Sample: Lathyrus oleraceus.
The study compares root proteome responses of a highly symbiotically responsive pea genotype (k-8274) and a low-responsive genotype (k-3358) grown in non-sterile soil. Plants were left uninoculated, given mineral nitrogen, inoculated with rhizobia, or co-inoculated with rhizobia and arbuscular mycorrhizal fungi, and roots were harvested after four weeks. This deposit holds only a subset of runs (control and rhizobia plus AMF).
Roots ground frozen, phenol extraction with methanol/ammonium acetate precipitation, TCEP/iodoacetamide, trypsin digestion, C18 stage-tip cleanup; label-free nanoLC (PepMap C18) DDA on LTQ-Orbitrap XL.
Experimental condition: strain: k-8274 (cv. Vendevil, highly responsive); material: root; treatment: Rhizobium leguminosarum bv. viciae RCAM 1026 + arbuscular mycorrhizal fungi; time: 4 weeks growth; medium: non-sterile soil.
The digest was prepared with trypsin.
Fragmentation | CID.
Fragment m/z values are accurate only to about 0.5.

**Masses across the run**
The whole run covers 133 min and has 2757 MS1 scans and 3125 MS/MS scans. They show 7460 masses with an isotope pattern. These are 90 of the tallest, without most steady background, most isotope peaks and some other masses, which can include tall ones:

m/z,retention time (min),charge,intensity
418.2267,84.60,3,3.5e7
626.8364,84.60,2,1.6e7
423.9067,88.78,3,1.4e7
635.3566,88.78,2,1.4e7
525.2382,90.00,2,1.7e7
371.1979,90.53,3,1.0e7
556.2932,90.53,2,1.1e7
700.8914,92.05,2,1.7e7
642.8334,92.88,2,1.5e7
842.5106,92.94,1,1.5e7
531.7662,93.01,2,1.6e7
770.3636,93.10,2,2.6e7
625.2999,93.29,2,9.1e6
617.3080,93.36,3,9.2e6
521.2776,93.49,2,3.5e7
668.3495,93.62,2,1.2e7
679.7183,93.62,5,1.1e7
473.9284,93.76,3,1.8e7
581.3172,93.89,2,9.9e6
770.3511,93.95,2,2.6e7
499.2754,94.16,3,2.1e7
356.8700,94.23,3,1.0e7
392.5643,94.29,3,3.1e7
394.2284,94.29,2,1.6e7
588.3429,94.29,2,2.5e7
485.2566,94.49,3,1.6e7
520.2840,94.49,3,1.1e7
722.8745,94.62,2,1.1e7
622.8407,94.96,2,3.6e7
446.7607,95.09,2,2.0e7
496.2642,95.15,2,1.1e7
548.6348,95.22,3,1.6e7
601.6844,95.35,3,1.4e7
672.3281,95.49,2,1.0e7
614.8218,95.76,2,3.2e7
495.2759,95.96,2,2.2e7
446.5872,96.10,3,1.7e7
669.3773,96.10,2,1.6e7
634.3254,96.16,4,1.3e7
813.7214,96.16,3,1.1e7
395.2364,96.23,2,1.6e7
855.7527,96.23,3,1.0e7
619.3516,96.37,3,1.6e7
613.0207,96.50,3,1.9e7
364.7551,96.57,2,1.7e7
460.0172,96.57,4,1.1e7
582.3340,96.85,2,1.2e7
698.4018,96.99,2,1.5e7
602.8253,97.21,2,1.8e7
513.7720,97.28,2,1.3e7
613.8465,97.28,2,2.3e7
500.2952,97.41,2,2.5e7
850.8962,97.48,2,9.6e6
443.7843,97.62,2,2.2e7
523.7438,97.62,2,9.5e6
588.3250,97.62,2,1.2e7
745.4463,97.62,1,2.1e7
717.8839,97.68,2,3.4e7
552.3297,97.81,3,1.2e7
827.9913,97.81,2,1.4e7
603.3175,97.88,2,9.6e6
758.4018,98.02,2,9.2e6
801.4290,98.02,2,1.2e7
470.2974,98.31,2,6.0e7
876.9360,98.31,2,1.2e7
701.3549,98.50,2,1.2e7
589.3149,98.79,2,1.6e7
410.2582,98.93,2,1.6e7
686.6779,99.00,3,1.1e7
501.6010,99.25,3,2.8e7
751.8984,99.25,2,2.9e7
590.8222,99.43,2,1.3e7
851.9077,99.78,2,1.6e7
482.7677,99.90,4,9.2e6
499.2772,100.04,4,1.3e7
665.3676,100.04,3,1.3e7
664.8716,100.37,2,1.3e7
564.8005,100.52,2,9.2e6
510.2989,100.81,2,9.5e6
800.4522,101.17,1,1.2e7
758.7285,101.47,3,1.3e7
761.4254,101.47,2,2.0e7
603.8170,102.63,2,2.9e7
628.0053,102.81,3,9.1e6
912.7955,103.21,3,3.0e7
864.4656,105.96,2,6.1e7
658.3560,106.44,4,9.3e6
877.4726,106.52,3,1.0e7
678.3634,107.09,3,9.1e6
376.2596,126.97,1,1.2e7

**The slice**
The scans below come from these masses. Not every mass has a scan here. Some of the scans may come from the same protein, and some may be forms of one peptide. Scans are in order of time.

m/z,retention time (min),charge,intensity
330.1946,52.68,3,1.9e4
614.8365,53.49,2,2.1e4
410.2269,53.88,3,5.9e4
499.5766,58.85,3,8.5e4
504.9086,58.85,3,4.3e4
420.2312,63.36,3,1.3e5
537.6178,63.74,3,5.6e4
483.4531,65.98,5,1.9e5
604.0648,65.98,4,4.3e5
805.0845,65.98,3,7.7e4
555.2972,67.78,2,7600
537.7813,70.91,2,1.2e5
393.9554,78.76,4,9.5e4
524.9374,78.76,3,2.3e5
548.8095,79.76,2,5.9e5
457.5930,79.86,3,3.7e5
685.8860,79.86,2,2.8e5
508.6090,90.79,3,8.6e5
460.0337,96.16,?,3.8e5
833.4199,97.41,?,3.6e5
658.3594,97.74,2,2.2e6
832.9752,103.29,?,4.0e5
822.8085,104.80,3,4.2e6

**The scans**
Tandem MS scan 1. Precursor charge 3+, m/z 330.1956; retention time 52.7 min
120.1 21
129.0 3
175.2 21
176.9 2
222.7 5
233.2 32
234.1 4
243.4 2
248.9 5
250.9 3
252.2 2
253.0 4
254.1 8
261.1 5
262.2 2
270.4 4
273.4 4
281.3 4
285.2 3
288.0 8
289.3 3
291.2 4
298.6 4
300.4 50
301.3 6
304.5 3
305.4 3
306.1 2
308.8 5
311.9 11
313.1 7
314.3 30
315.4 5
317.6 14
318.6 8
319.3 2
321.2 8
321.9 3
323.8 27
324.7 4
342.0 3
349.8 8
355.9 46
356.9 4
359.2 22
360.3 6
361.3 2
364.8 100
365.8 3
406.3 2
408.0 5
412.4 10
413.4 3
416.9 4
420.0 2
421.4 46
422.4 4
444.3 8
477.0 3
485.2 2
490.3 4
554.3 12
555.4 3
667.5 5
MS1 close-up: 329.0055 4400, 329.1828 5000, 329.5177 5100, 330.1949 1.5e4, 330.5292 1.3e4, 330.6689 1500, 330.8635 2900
Fragment matches: 120.1 (immonium F) | 175.2 (y1) | 233.2 (a2) | 261.1 (b2) | 300.4 (y5²⁺) | 355.9 (y6-H2O²⁺) | 364.8 (y6²⁺) | 412.4 (y7-H2O²⁺) | 421.4 (y7²⁺) | 444.3 (y4)
Interpretation: FLKRPGDR, probability 90%
From: dihydrolipoyllysine-residue succinyltransferase (KIW84_020321, A0A9D4Y522)

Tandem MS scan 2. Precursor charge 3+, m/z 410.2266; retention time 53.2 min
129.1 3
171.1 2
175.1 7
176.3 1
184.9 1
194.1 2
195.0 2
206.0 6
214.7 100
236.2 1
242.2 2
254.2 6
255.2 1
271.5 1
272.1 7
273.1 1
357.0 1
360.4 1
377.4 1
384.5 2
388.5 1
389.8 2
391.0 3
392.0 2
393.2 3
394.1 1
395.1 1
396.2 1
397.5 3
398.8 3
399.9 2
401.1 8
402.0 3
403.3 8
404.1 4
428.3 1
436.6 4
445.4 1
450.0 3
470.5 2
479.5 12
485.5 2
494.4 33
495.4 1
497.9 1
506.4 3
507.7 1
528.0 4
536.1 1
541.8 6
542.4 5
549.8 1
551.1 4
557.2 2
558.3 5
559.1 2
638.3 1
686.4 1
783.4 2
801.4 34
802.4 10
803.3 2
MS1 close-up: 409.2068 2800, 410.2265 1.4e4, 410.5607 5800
Fragment matches: 175.1 (y1) | 214.7 (y3²⁺) | 242.2 (b2) | 272.1 (y4²⁺) | 436.6 (y7²⁺) | 450.0 (b8²⁺) | 494.4 (y8²⁺) | 528.0 (b9²⁺) | 558.3 (y9²⁺) | 783.4 (b7-H2O) | 801.4 (b7) | 802.4 (b7 iso1)
Interpretation: IKDTVEDPRR, probability 99%
From: dihydrolipoyllysine-residue succinyltransferase (KIW84_020321, A0A9D4Y522)

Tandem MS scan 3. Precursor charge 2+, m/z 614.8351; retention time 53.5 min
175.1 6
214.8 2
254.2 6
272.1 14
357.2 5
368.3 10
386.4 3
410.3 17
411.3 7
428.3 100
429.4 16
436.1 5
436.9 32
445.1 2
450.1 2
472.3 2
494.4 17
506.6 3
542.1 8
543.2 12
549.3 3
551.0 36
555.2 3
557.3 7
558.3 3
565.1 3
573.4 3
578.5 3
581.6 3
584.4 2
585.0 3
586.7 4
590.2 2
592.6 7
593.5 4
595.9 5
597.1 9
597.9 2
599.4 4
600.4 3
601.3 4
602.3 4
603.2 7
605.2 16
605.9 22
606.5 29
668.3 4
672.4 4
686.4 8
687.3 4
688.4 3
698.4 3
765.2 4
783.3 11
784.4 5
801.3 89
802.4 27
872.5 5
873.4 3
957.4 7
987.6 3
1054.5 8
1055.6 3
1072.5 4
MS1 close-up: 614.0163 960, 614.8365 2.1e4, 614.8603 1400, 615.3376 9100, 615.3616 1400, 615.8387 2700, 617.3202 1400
The same neutral mass as scan 2, in a different charge state and at about the same time. Recurring here: that scan's b7, y1, y7²⁺ and y8²⁺.
Fragment matches: 175.1 (y1) | 357.2 (b3) | 410.3 (y3-H2O) | 428.3 (y3) | 429.4 (y3 iso1) | 436.9 (y7²⁺) | 494.4 (y8²⁺) | 543.2 (y4) | 557.3 (b5) | 605.9 (parent-H2O²⁺) | 668.3 (b6-H2O) | 672.4 (y5) | 686.4 (b6) | 687.3 (b6 iso1) | 783.3 (b7-H2O) | 801.3 (b7) | 802.4 (b7 iso1) | 872.5 (y7) | 873.4 (y7 iso1) | 987.6 (y8) | 1054.5 (b9) | 1055.6 (b9 iso1)
Interpretation: IKDTVEDPRR, probability 99%
From: dihydrolipoyllysine-residue succinyltransferase (KIW84_020321, A0A9D4Y522)

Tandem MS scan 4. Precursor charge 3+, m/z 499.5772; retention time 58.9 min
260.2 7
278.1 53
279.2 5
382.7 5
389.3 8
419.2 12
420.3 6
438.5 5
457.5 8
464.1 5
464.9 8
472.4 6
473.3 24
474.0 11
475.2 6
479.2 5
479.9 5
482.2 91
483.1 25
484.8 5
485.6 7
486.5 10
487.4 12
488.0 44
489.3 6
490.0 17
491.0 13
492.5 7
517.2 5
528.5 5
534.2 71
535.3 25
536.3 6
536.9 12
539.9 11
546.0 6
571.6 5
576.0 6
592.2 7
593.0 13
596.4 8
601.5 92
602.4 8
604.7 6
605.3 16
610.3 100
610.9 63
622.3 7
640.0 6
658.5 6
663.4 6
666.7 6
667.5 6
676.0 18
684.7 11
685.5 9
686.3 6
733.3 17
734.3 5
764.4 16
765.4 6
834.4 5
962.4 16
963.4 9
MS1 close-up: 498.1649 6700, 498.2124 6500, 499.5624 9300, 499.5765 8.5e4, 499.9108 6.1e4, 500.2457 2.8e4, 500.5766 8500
Fragment matches: 260.2 (y2-H2O) | 278.1 (y2) | 382.7 (y6²⁺) | 419.2 (b3) | 534.2 (b4) | 535.3 (y4) | 536.3 (y4 iso1) | 536.9 (b9-H2O²⁺) | 539.9 (y9²⁺) | 601.5 (b10-H2O²⁺) | 605.3 (b5) | 610.3 (b10²⁺) | 663.4 (y5) | 676.0 (b11²⁺) | 733.3 (b6) | 734.3 (b6 iso1) | 764.4 (y6) | 765.4 (y6 iso1) | 834.4 (b7) | 962.4 (b8)
Interpretation: RFDDAQTQKEMK, probability 99%
From: Heat shock 70 kDa protein, mitochondrial (HSP1, P37900)

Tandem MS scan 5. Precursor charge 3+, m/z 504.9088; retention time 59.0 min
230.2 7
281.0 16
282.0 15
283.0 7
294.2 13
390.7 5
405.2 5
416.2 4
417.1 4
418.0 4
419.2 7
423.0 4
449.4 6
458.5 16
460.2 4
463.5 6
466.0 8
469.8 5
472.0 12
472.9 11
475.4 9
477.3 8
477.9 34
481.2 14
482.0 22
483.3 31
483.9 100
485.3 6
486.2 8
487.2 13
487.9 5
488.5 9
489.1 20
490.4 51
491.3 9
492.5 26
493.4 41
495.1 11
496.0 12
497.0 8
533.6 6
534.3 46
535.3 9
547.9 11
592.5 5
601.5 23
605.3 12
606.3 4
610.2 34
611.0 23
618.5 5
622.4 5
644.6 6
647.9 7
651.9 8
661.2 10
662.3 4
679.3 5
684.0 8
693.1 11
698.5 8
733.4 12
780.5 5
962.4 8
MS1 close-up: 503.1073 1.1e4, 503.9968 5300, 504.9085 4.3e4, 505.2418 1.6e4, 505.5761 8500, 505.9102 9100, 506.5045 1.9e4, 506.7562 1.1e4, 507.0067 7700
Against scan 4, the neutral mass is about 15.99 Da heavier. The peaks in common include that scan's b3, b4, b6, b8 and b10²⁺. Shifted by that mass, divided by the ion's charge: scan 4's b11²⁺ to 684.0, y2 to 294.2, y5 to 679.3, y6 to 780.5, y6²⁺ to 390.7.
Fragment matches: 294.2 (y2) | 390.7 (y6²⁺) | 405.2 (y3-H2O) | 419.2 (b3) | 490.4 (y8²⁺) | 534.3 (b4) | 535.3 (b4 iso1) | 547.9 (y9²⁺) | 605.3 (b5 or y10²⁺) | 610.2 (b10²⁺) | 679.3 (y5) | 684.0 (b11²⁺) | 733.4 (b6) | 780.5 (y6) | 962.4 (b8)
Interpretation: RFDDAQTQKEM(+15.99)K, probability 99%
From: Heat shock 70 kDa protein, mitochondrial (HSP1, P37900)

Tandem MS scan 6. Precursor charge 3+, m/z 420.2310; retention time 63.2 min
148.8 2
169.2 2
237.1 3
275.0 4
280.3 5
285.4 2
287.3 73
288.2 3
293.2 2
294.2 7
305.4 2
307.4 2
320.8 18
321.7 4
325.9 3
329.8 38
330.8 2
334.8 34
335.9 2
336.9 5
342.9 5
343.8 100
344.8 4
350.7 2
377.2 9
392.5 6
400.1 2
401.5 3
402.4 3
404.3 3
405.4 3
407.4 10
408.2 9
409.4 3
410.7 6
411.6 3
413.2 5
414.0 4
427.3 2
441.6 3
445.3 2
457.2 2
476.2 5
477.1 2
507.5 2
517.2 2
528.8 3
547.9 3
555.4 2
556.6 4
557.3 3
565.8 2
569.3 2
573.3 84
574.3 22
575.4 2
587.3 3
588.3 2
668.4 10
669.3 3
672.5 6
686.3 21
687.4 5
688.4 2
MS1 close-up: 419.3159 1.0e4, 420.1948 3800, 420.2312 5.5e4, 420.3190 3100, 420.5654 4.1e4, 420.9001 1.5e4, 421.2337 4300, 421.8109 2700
Fragment matches: 287.3 (y5²⁺) | 334.8 (b6-H2O²⁺) | 343.8 (b6²⁺) | 377.2 (y3) | 476.2 (y4) | 477.1 (y4 iso1) | 573.3 (y5) | 574.3 (y5 iso1) | 587.3 (b5) | 668.4 (b6-H2O) | 672.5 (y6) | 686.3 (b6) | 687.4 (b6 iso1)
Interpretation: GKHTYVPVTEK, probability 98%
From: Aspartic proteinase (KIW84_030721, A0A9D4XQI1)

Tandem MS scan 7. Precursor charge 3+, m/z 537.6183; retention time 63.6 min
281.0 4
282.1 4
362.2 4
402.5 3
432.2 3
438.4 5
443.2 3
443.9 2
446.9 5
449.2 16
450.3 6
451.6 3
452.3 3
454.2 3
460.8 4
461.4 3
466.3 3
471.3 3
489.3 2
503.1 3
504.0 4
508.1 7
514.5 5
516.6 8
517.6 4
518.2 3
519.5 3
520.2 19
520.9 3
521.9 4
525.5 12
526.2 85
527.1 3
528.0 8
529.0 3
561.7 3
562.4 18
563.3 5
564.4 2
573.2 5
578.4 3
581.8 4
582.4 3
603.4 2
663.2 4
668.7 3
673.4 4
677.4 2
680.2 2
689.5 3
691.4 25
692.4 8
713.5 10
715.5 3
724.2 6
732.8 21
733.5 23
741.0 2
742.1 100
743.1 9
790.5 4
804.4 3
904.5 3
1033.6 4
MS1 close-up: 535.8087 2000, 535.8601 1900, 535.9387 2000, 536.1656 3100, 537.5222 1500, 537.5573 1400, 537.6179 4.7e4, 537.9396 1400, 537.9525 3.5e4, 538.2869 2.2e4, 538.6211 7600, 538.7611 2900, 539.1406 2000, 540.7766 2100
Fragment matches: 362.2 (y3) | 449.2 (y4) | 460.8 (b8²⁺) | 525.5 (b9²⁺) | 562.4 (y5) | 563.3 (y5 iso1) | 578.4 (b5) | 673.4 (y6-H2O) | 691.4 (y6) | 692.4 (y6 iso1) | 713.5 (y12²⁺) | 732.8 (b13²⁺ or y13-H2O²⁺) | 742.1 (y13²⁺) | 790.5 (y7) | 904.5 (y8)
Interpretation: KGTYKENVEISSQK, probability 99%
From: Pectinesterase (KIW84_034798, A0A9D4XZC6)

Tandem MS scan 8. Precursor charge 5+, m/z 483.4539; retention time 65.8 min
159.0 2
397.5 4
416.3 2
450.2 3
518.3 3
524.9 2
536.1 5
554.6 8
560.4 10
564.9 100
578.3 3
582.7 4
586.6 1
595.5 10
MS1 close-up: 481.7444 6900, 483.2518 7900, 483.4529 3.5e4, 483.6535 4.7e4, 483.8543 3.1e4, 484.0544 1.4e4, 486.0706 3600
Fragment matches: 159.0 (b2) | 450.2 (y13³⁺) | 554.6 (y16³⁺) | 578.3 (y17³⁺) | 595.5 (y11²⁺)
Interpretation: SADATHVAPSESAPEKPAPKPTPK, probability 90%
From: dihydrolipoyllysine-residue succinyltransferase (KIW84_020321, A0A9D4Y522)

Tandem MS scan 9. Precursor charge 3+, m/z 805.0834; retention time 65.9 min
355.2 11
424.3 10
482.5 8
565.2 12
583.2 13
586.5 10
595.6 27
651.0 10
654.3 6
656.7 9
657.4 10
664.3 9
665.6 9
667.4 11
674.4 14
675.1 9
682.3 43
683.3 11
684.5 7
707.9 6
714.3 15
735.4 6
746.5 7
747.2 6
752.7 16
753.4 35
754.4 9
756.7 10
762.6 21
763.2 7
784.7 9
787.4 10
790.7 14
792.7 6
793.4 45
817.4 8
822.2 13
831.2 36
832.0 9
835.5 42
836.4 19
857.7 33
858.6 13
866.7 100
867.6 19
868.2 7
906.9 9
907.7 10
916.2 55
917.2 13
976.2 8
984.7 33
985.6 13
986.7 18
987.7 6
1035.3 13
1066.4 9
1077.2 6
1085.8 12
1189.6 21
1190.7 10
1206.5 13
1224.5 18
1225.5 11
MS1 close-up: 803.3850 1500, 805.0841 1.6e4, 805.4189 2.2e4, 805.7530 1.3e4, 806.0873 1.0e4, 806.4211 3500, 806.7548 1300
Fragment matches: 424.3 (y4-H2O) | 482.5 (y9²⁺) | 565.2 (b6-H2O) | 583.2 (b6) | 654.3 (a7) | 664.3 (b7-H2O) | 665.6 (y13-H2O²⁺) | 667.4 (y6) | 674.4 (y13²⁺) | 682.3 (b7) | 683.3 (b7 iso1) | 714.3 (y21³⁺) | 735.4 (b8-H2O) | 752.7 (y22³⁺) | 753.4 (b8) | 754.4 (b8 iso1) | 831.2 (y16²⁺) | 835.5 (y8) | 836.4 (y8 iso1) | 857.7 (y17-H2O²⁺) | 866.7 (y17²⁺) | 916.2 (y18²⁺) | 984.7 (y19²⁺) | 986.7 (b20²⁺) | 1035.3 (y20²⁺ or b21²⁺) | 1066.4 (b11) | 1085.8 (b22²⁺) | 1189.6 (y11) | 1190.7 (y11 iso1) | 1224.5 (b13) | 1225.5 (b13 iso1)
Interpretation: SADATHVAPSESAPEKPAPKPTPK, probability 99%
From: dihydrolipoyllysine-residue succinyltransferase (KIW84_020321, A0A9D4Y522)

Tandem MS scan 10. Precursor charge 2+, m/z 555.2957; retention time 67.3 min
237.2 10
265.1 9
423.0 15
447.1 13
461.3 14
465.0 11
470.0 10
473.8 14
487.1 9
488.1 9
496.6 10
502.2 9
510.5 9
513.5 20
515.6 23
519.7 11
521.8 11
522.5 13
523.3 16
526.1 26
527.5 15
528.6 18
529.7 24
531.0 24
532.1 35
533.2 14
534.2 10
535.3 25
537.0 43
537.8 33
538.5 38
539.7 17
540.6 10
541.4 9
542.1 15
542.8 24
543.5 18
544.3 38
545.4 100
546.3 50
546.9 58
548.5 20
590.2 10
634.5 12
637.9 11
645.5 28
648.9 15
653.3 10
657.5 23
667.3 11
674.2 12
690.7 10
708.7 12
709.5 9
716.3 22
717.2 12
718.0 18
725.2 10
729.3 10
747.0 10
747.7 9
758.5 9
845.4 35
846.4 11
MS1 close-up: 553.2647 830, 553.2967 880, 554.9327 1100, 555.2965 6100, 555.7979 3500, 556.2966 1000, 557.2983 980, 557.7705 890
Fragment matches: 265.1 (b2) | 447.1 (b4-H2O) | 461.3 (y4) | 465.0 (b4) | 532.1 (y5) | 533.2 (y5 iso1) | 645.5 (y6) | 716.3 (y7) | 717.2 (y7 iso1) | 845.4 (y8) | 846.4 (y8 iso1)
Interpretation: YTEALADAKK, probability 98%
From: Hsp70-Hsp90 organizing protein 2 (KIW84_025240, A0A9D4YIN8)

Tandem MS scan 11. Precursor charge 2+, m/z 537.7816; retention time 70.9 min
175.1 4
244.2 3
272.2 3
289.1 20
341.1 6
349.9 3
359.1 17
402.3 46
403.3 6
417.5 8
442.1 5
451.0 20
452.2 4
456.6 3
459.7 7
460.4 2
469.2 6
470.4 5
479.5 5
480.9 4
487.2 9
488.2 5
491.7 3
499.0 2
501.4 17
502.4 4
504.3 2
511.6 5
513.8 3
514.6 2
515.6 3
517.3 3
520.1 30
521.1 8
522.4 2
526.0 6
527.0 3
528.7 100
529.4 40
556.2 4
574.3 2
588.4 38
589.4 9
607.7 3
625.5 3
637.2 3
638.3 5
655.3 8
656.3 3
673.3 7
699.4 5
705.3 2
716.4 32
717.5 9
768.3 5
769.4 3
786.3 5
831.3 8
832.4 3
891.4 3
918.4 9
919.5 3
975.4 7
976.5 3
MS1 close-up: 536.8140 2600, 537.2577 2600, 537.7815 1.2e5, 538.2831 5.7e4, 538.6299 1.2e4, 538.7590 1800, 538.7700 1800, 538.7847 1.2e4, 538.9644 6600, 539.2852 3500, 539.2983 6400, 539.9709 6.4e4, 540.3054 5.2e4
Fragment matches: 175.1 (y1) | 244.2 (b3) | 289.1 (y2) | 341.1 (b4-H2O) | 359.1 (b4) | 402.3 (y3) | 403.3 (y3 iso1) | 459.7 (y8²⁺) | 469.2 (b5-H2O) | 487.2 (b5) | 501.4 (y4) | 502.4 (y4 iso1) | 528.7 (parent-H2O²⁺) | 556.2 (b6-H2O) | 574.3 (b6) | 588.4 (y5) | 589.4 (y5 iso1) | 655.3 (b7-H2O) | 673.3 (b7) | 699.4 (y6-NH3) | 716.4 (y6) | 717.5 (y6 iso1) | 768.3 (b8-H2O) | 786.3 (b8) | 831.3 (y7) | 832.4 (y7 iso1) | 918.4 (y8) | 919.5 (y8 iso1) | 975.4 (y9) | 976.5 (y9 iso1)
Interpretation: VGSDQSVINR, probability 99%
From: Pectinesterase (KIW84_034798, A0A9D4XZC6)

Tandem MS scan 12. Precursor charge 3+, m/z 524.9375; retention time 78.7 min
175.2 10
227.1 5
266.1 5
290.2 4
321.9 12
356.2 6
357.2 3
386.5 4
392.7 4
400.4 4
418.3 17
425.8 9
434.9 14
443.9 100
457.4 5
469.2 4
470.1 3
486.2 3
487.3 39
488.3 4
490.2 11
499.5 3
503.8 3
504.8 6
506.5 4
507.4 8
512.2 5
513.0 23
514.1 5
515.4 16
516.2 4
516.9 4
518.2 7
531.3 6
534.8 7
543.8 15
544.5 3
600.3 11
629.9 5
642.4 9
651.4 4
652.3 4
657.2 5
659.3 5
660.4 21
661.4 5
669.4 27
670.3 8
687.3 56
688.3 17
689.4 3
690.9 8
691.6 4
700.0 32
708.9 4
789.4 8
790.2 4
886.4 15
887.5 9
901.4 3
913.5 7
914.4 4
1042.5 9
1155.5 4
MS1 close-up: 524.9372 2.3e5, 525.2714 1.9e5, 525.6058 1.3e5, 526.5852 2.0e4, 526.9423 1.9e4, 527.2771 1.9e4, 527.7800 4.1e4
Fragment matches: 175.2 (y1) | 290.2 (y2) | 392.7 (b8²⁺) | 418.3 (y3) | 434.9 (y7-H2O²⁺) | 443.9 (y7²⁺) | 457.4 (b9²⁺) | 469.2 (b5-H2O) | 487.3 (b5 or y8²⁺) | 531.3 (y4) | 543.8 (y9²⁺) | 600.3 (b6) | 629.9 (y11²⁺) | 642.4 (b12²⁺ or y5-H2O) | 660.4 (y5) | 661.4 (y5 iso1) | 669.4 (b7-H2O) | 670.3 (b7-H2O iso1) | 687.3 (b7) | 688.3 (b7 iso1) | 690.9 (b13-H2O²⁺) | 700.0 (b13²⁺) | 789.4 (y6) | 790.2 (y6 iso1) | 886.4 (y7) | 887.5 (y7 iso1) | 913.5 (b9) | 914.4 (b9 iso1) | 1042.5 (b10) | 1155.5 (b11)
Interpretation: ASRGDLSPEELKDR, probability 99%
From: Hsp70-Hsp90 organizing protein 2 (KIW84_025240, A0A9D4YIN8)

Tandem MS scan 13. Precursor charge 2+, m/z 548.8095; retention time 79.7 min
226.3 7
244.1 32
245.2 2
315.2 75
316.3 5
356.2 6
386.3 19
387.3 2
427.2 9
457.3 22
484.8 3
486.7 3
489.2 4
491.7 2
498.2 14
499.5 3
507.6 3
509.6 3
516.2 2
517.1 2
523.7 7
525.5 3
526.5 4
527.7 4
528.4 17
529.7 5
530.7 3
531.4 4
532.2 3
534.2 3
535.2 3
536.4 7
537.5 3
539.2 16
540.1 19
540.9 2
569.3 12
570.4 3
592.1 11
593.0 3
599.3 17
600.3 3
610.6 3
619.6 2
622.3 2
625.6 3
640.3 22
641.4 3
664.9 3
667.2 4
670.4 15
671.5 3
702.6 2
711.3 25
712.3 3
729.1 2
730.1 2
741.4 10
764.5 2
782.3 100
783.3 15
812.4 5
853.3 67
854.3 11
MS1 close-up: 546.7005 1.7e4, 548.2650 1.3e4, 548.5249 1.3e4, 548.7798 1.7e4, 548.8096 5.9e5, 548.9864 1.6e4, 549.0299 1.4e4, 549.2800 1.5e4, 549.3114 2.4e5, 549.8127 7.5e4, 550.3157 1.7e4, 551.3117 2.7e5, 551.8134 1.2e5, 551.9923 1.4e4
Fragment matches: 244.1 (y2) | 356.2 (b3) | 427.2 (b4) | 540.1 (parent-H2O²⁺) | 599.3 (a6) | 670.4 (y6) | 671.5 (y6 iso1) | 741.4 (y7) | 812.4 (y8) | 853.3 (b8) | 854.3 (b8 iso1)
Interpretation: KRAAEAEPPK, probability 55%
From: Hsp70-Hsp90 organizing protein 2 (KIW84_025240, A0A9D4YIN8), if the peptide is right

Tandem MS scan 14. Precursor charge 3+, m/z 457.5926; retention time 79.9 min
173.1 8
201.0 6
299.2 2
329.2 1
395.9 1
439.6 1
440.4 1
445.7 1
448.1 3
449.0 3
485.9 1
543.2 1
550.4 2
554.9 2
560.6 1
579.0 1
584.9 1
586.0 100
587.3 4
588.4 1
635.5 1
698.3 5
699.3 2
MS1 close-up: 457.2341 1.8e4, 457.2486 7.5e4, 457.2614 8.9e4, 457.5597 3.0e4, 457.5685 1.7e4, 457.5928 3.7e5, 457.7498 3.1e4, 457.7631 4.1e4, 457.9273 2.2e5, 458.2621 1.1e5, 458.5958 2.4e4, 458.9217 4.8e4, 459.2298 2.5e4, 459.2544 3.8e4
Fragment matches: 173.1 (a2) | 201.0 (b2) | 586.0 (y12²⁺)
Interpretation: TVAEAVASVPNKGK, probability 90%
From: Pectinesterase (KIW84_034798, A0A9D4XZC6)

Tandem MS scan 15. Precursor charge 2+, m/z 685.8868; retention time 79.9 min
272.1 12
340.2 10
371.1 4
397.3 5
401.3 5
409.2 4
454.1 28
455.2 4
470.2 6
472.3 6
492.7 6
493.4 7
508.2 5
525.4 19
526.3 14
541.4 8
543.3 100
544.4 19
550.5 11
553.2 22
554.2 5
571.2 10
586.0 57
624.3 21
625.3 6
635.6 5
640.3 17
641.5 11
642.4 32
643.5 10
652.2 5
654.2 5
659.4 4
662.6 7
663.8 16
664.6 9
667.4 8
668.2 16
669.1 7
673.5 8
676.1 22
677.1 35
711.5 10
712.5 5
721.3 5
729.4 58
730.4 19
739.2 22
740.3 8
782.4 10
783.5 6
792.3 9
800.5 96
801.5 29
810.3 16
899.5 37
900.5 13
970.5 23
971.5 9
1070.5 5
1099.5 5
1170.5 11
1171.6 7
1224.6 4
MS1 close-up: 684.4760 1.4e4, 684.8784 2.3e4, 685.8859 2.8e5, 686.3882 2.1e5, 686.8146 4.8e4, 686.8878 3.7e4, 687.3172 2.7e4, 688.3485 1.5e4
Fragment matches: 272.1 (b3) | 401.3 (b4) | 454.1 (b5-H2O) | 472.3 (b5) | 541.4 (y11-H2O²⁺) | 543.3 (y5) | 544.4 (y5 iso1) | 550.5 (y11²⁺) | 553.2 (b6-H2O) | 571.2 (b6) | 586.0 (y12²⁺) | 624.3 (b7-H2O or y6-H2O) | 642.4 (y6 or b7) | 677.1 (parent-H2O²⁺) | 711.5 (y7-H2O or b8-H2O) | 729.4 (y7) | 730.4 (y7 iso1) | 782.4 (y8-H2O) | 800.5 (y8) | 801.5 (y8 iso1) | 899.5 (y9) | 900.5 (y9 iso1) | 970.5 (y10) | 971.5 (y10 iso1) | 1099.5 (y11) | 1170.5 (y12) | 1171.6 (y12 iso1) | 1224.6 (b13)
Interpretation: TVAEAVASVPNKGK, probability 99%
From: Pectinesterase (KIW84_034798, A0A9D4XZC6)

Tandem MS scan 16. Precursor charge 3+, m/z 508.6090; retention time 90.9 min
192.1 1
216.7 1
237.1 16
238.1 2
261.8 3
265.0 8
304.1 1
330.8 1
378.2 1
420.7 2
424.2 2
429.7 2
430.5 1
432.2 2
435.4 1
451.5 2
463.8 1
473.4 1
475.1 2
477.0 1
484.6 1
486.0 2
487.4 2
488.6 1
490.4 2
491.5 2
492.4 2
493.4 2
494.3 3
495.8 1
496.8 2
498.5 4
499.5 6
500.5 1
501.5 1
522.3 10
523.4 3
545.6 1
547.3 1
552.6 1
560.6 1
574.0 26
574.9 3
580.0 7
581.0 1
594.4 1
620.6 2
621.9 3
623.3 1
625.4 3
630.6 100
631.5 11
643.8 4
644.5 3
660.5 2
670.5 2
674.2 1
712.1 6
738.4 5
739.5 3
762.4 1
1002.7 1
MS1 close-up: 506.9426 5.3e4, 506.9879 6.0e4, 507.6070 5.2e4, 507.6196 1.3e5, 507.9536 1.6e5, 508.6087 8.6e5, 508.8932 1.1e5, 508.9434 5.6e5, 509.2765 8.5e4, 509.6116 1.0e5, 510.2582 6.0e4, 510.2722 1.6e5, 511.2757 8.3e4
Fragment matches: 237.1 (a2) | 261.8 (y4²⁺) | 265.0 (b2) | 522.3 (y4) | 523.4 (y4 iso1) | 574.0 (y9²⁺) | 630.6 (y10²⁺) | 712.1 (y11²⁺)
Interpretation: TYLGRPWKPYSR, probability 90%
From: Pectinesterase (KIW84_034798, A0A9D4XZC6)

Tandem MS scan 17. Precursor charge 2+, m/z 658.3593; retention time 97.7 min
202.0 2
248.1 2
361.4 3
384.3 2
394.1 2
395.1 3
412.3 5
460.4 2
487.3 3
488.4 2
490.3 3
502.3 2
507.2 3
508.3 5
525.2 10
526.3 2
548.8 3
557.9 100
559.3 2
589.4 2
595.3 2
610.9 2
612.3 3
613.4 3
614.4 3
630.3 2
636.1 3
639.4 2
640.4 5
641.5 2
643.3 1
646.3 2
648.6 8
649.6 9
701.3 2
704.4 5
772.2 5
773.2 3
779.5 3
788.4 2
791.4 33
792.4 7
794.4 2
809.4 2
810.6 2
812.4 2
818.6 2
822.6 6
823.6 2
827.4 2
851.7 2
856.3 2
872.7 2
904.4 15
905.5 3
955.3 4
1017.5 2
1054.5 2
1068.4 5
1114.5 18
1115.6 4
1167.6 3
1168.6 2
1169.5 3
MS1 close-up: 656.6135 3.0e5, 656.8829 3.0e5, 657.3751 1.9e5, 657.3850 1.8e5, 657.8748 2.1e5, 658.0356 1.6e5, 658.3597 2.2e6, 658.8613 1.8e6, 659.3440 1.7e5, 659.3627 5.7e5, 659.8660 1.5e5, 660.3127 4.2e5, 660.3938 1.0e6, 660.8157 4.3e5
Fragment matches: 248.1 (y2) | 361.4 (y3) | 384.3 (a4) | 395.1 (b4-NH3) | 412.3 (b4) | 507.2 (b5-H2O) | 508.3 (b5-NH3) | 525.2 (b5) | 526.3 (b5 iso1) | 557.9 (y10²⁺) | 589.4 (y5) | 612.3 (b6) | 649.6 (parent-H2O²⁺) | 704.4 (y6) | 791.4 (y7) | 792.4 (y7 iso1) | 904.4 (y8) | 905.5 (y8 iso1) | 955.3 (b9) | 1017.5 (y9) | 1068.4 (b10) | 1114.5 (y10) | 1115.6 (y10 iso1) | 1169.5 (b11)
Interpretation: SNPLISDEVLTK, probability 99%
From: Germin-like protein (KIW84_032893, A0A9D5B2D0)

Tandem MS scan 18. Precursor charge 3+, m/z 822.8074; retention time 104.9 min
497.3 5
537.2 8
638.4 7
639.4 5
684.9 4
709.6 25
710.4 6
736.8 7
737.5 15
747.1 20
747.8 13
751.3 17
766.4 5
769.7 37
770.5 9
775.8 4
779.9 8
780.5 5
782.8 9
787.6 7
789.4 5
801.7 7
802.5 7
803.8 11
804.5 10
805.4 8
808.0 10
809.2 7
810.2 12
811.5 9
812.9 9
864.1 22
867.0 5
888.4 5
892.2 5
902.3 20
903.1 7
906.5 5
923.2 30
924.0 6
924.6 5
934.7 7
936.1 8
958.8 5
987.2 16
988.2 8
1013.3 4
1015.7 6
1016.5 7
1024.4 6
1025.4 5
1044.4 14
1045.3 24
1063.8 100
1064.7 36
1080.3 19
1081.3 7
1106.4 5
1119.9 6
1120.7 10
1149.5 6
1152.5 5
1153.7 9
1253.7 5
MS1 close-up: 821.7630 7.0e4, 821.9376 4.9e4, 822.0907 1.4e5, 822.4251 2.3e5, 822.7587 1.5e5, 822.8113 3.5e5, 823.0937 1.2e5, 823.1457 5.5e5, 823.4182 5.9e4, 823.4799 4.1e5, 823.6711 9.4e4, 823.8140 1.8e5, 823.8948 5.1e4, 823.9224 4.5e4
Fragment matches: none
Interpretation: no confident match

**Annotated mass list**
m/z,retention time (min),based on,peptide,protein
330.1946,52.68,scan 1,FLKRPGDR,dihydrolipoyllysine-residue succinyltransferase (A0A9D4Y522)
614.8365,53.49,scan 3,IKDTVEDPRR,dihydrolipoyllysine-residue succinyltransferase (A0A9D4Y522)
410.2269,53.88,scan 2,IKDTVEDPRR,dihydrolipoyllysine-residue succinyltransferase (A0A9D4Y522)
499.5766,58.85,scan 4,RFDDAQTQKEMK,HSP1
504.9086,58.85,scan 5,RFDDAQTQKEM(+15.99)K,HSP1
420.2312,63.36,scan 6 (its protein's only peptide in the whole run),GKHTYVPVTEK,Aspartic proteinase (A0A9D4XQI1) (rests on one peptide)
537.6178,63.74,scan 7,KGTYKENVEISSQK,Pectinesterase (A0A9D4XZC6)
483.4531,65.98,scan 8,SADATHVAPSESAPEKPAPKPTPK,dihydrolipoyllysine-residue succinyltransferase (A0A9D4Y522)
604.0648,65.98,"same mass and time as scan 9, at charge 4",SADATHVAPSESAPEKPAPKPTPK,dihydrolipoyllysine-residue succinyltransferase (A0A9D4Y522)
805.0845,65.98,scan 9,SADATHVAPSESAPEKPAPKPTPK,dihydrolipoyllysine-residue succinyltransferase (A0A9D4Y522)
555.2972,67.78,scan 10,YTEALADAKK,Hsp70-Hsp90 organizing protein 2 (A0A9D4YIN8)
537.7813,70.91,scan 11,VGSDQSVINR,Pectinesterase (A0A9D4XZC6)
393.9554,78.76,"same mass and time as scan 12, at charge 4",ASRGDLSPEELKDR,Hsp70-Hsp90 organizing protein 2 (A0A9D4YIN8)
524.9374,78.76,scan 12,ASRGDLSPEELKDR,Hsp70-Hsp90 organizing protein 2 (A0A9D4YIN8)
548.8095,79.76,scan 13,KRAAEAEPPK (uncertain),"Hsp70-Hsp90 organizing protein 2 (A0A9D4YIN8), if the peptide is right"
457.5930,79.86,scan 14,TVAEAVASVPNKGK,Pectinesterase (A0A9D4XZC6)
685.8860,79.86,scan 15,TVAEAVASVPNKGK,Pectinesterase (A0A9D4XZC6)
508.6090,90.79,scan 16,TYLGRPWKPYSR,Pectinesterase (A0A9D4XZC6)
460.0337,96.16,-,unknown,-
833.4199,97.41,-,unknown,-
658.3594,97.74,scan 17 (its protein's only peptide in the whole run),SNPLISDEVLTK,Germin-like protein (A0A9D5B2D0) (rests on one peptide)
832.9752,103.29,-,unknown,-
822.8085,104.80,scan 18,unknown,-

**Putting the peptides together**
- Scans 1, 2, 3, 8 and 9: 3 peptides of dihydrolipoyllysine-residue succinyltransferase (KIW84_020321, A0A9D4Y522). These scans cover residues 109-116, 166-189 and 444-453 of its 458 residues.
- Scans 7, 11, 14, 15 and 16: 4 peptides of Pectinesterase (KIW84_034798, A0A9D4XZC6). These scans cover residues 254-267, 276-289, 352-361 and 454-465 of its 554 residues.
- Scans 10 and 12: 2 peptides of Hsp70-Hsp90 organizing protein 2 (KIW84_025240, A0A9D4YIN8). These scans cover residues 52-61 and 509-522 of its 580 residues. Scan 13 may belong here too.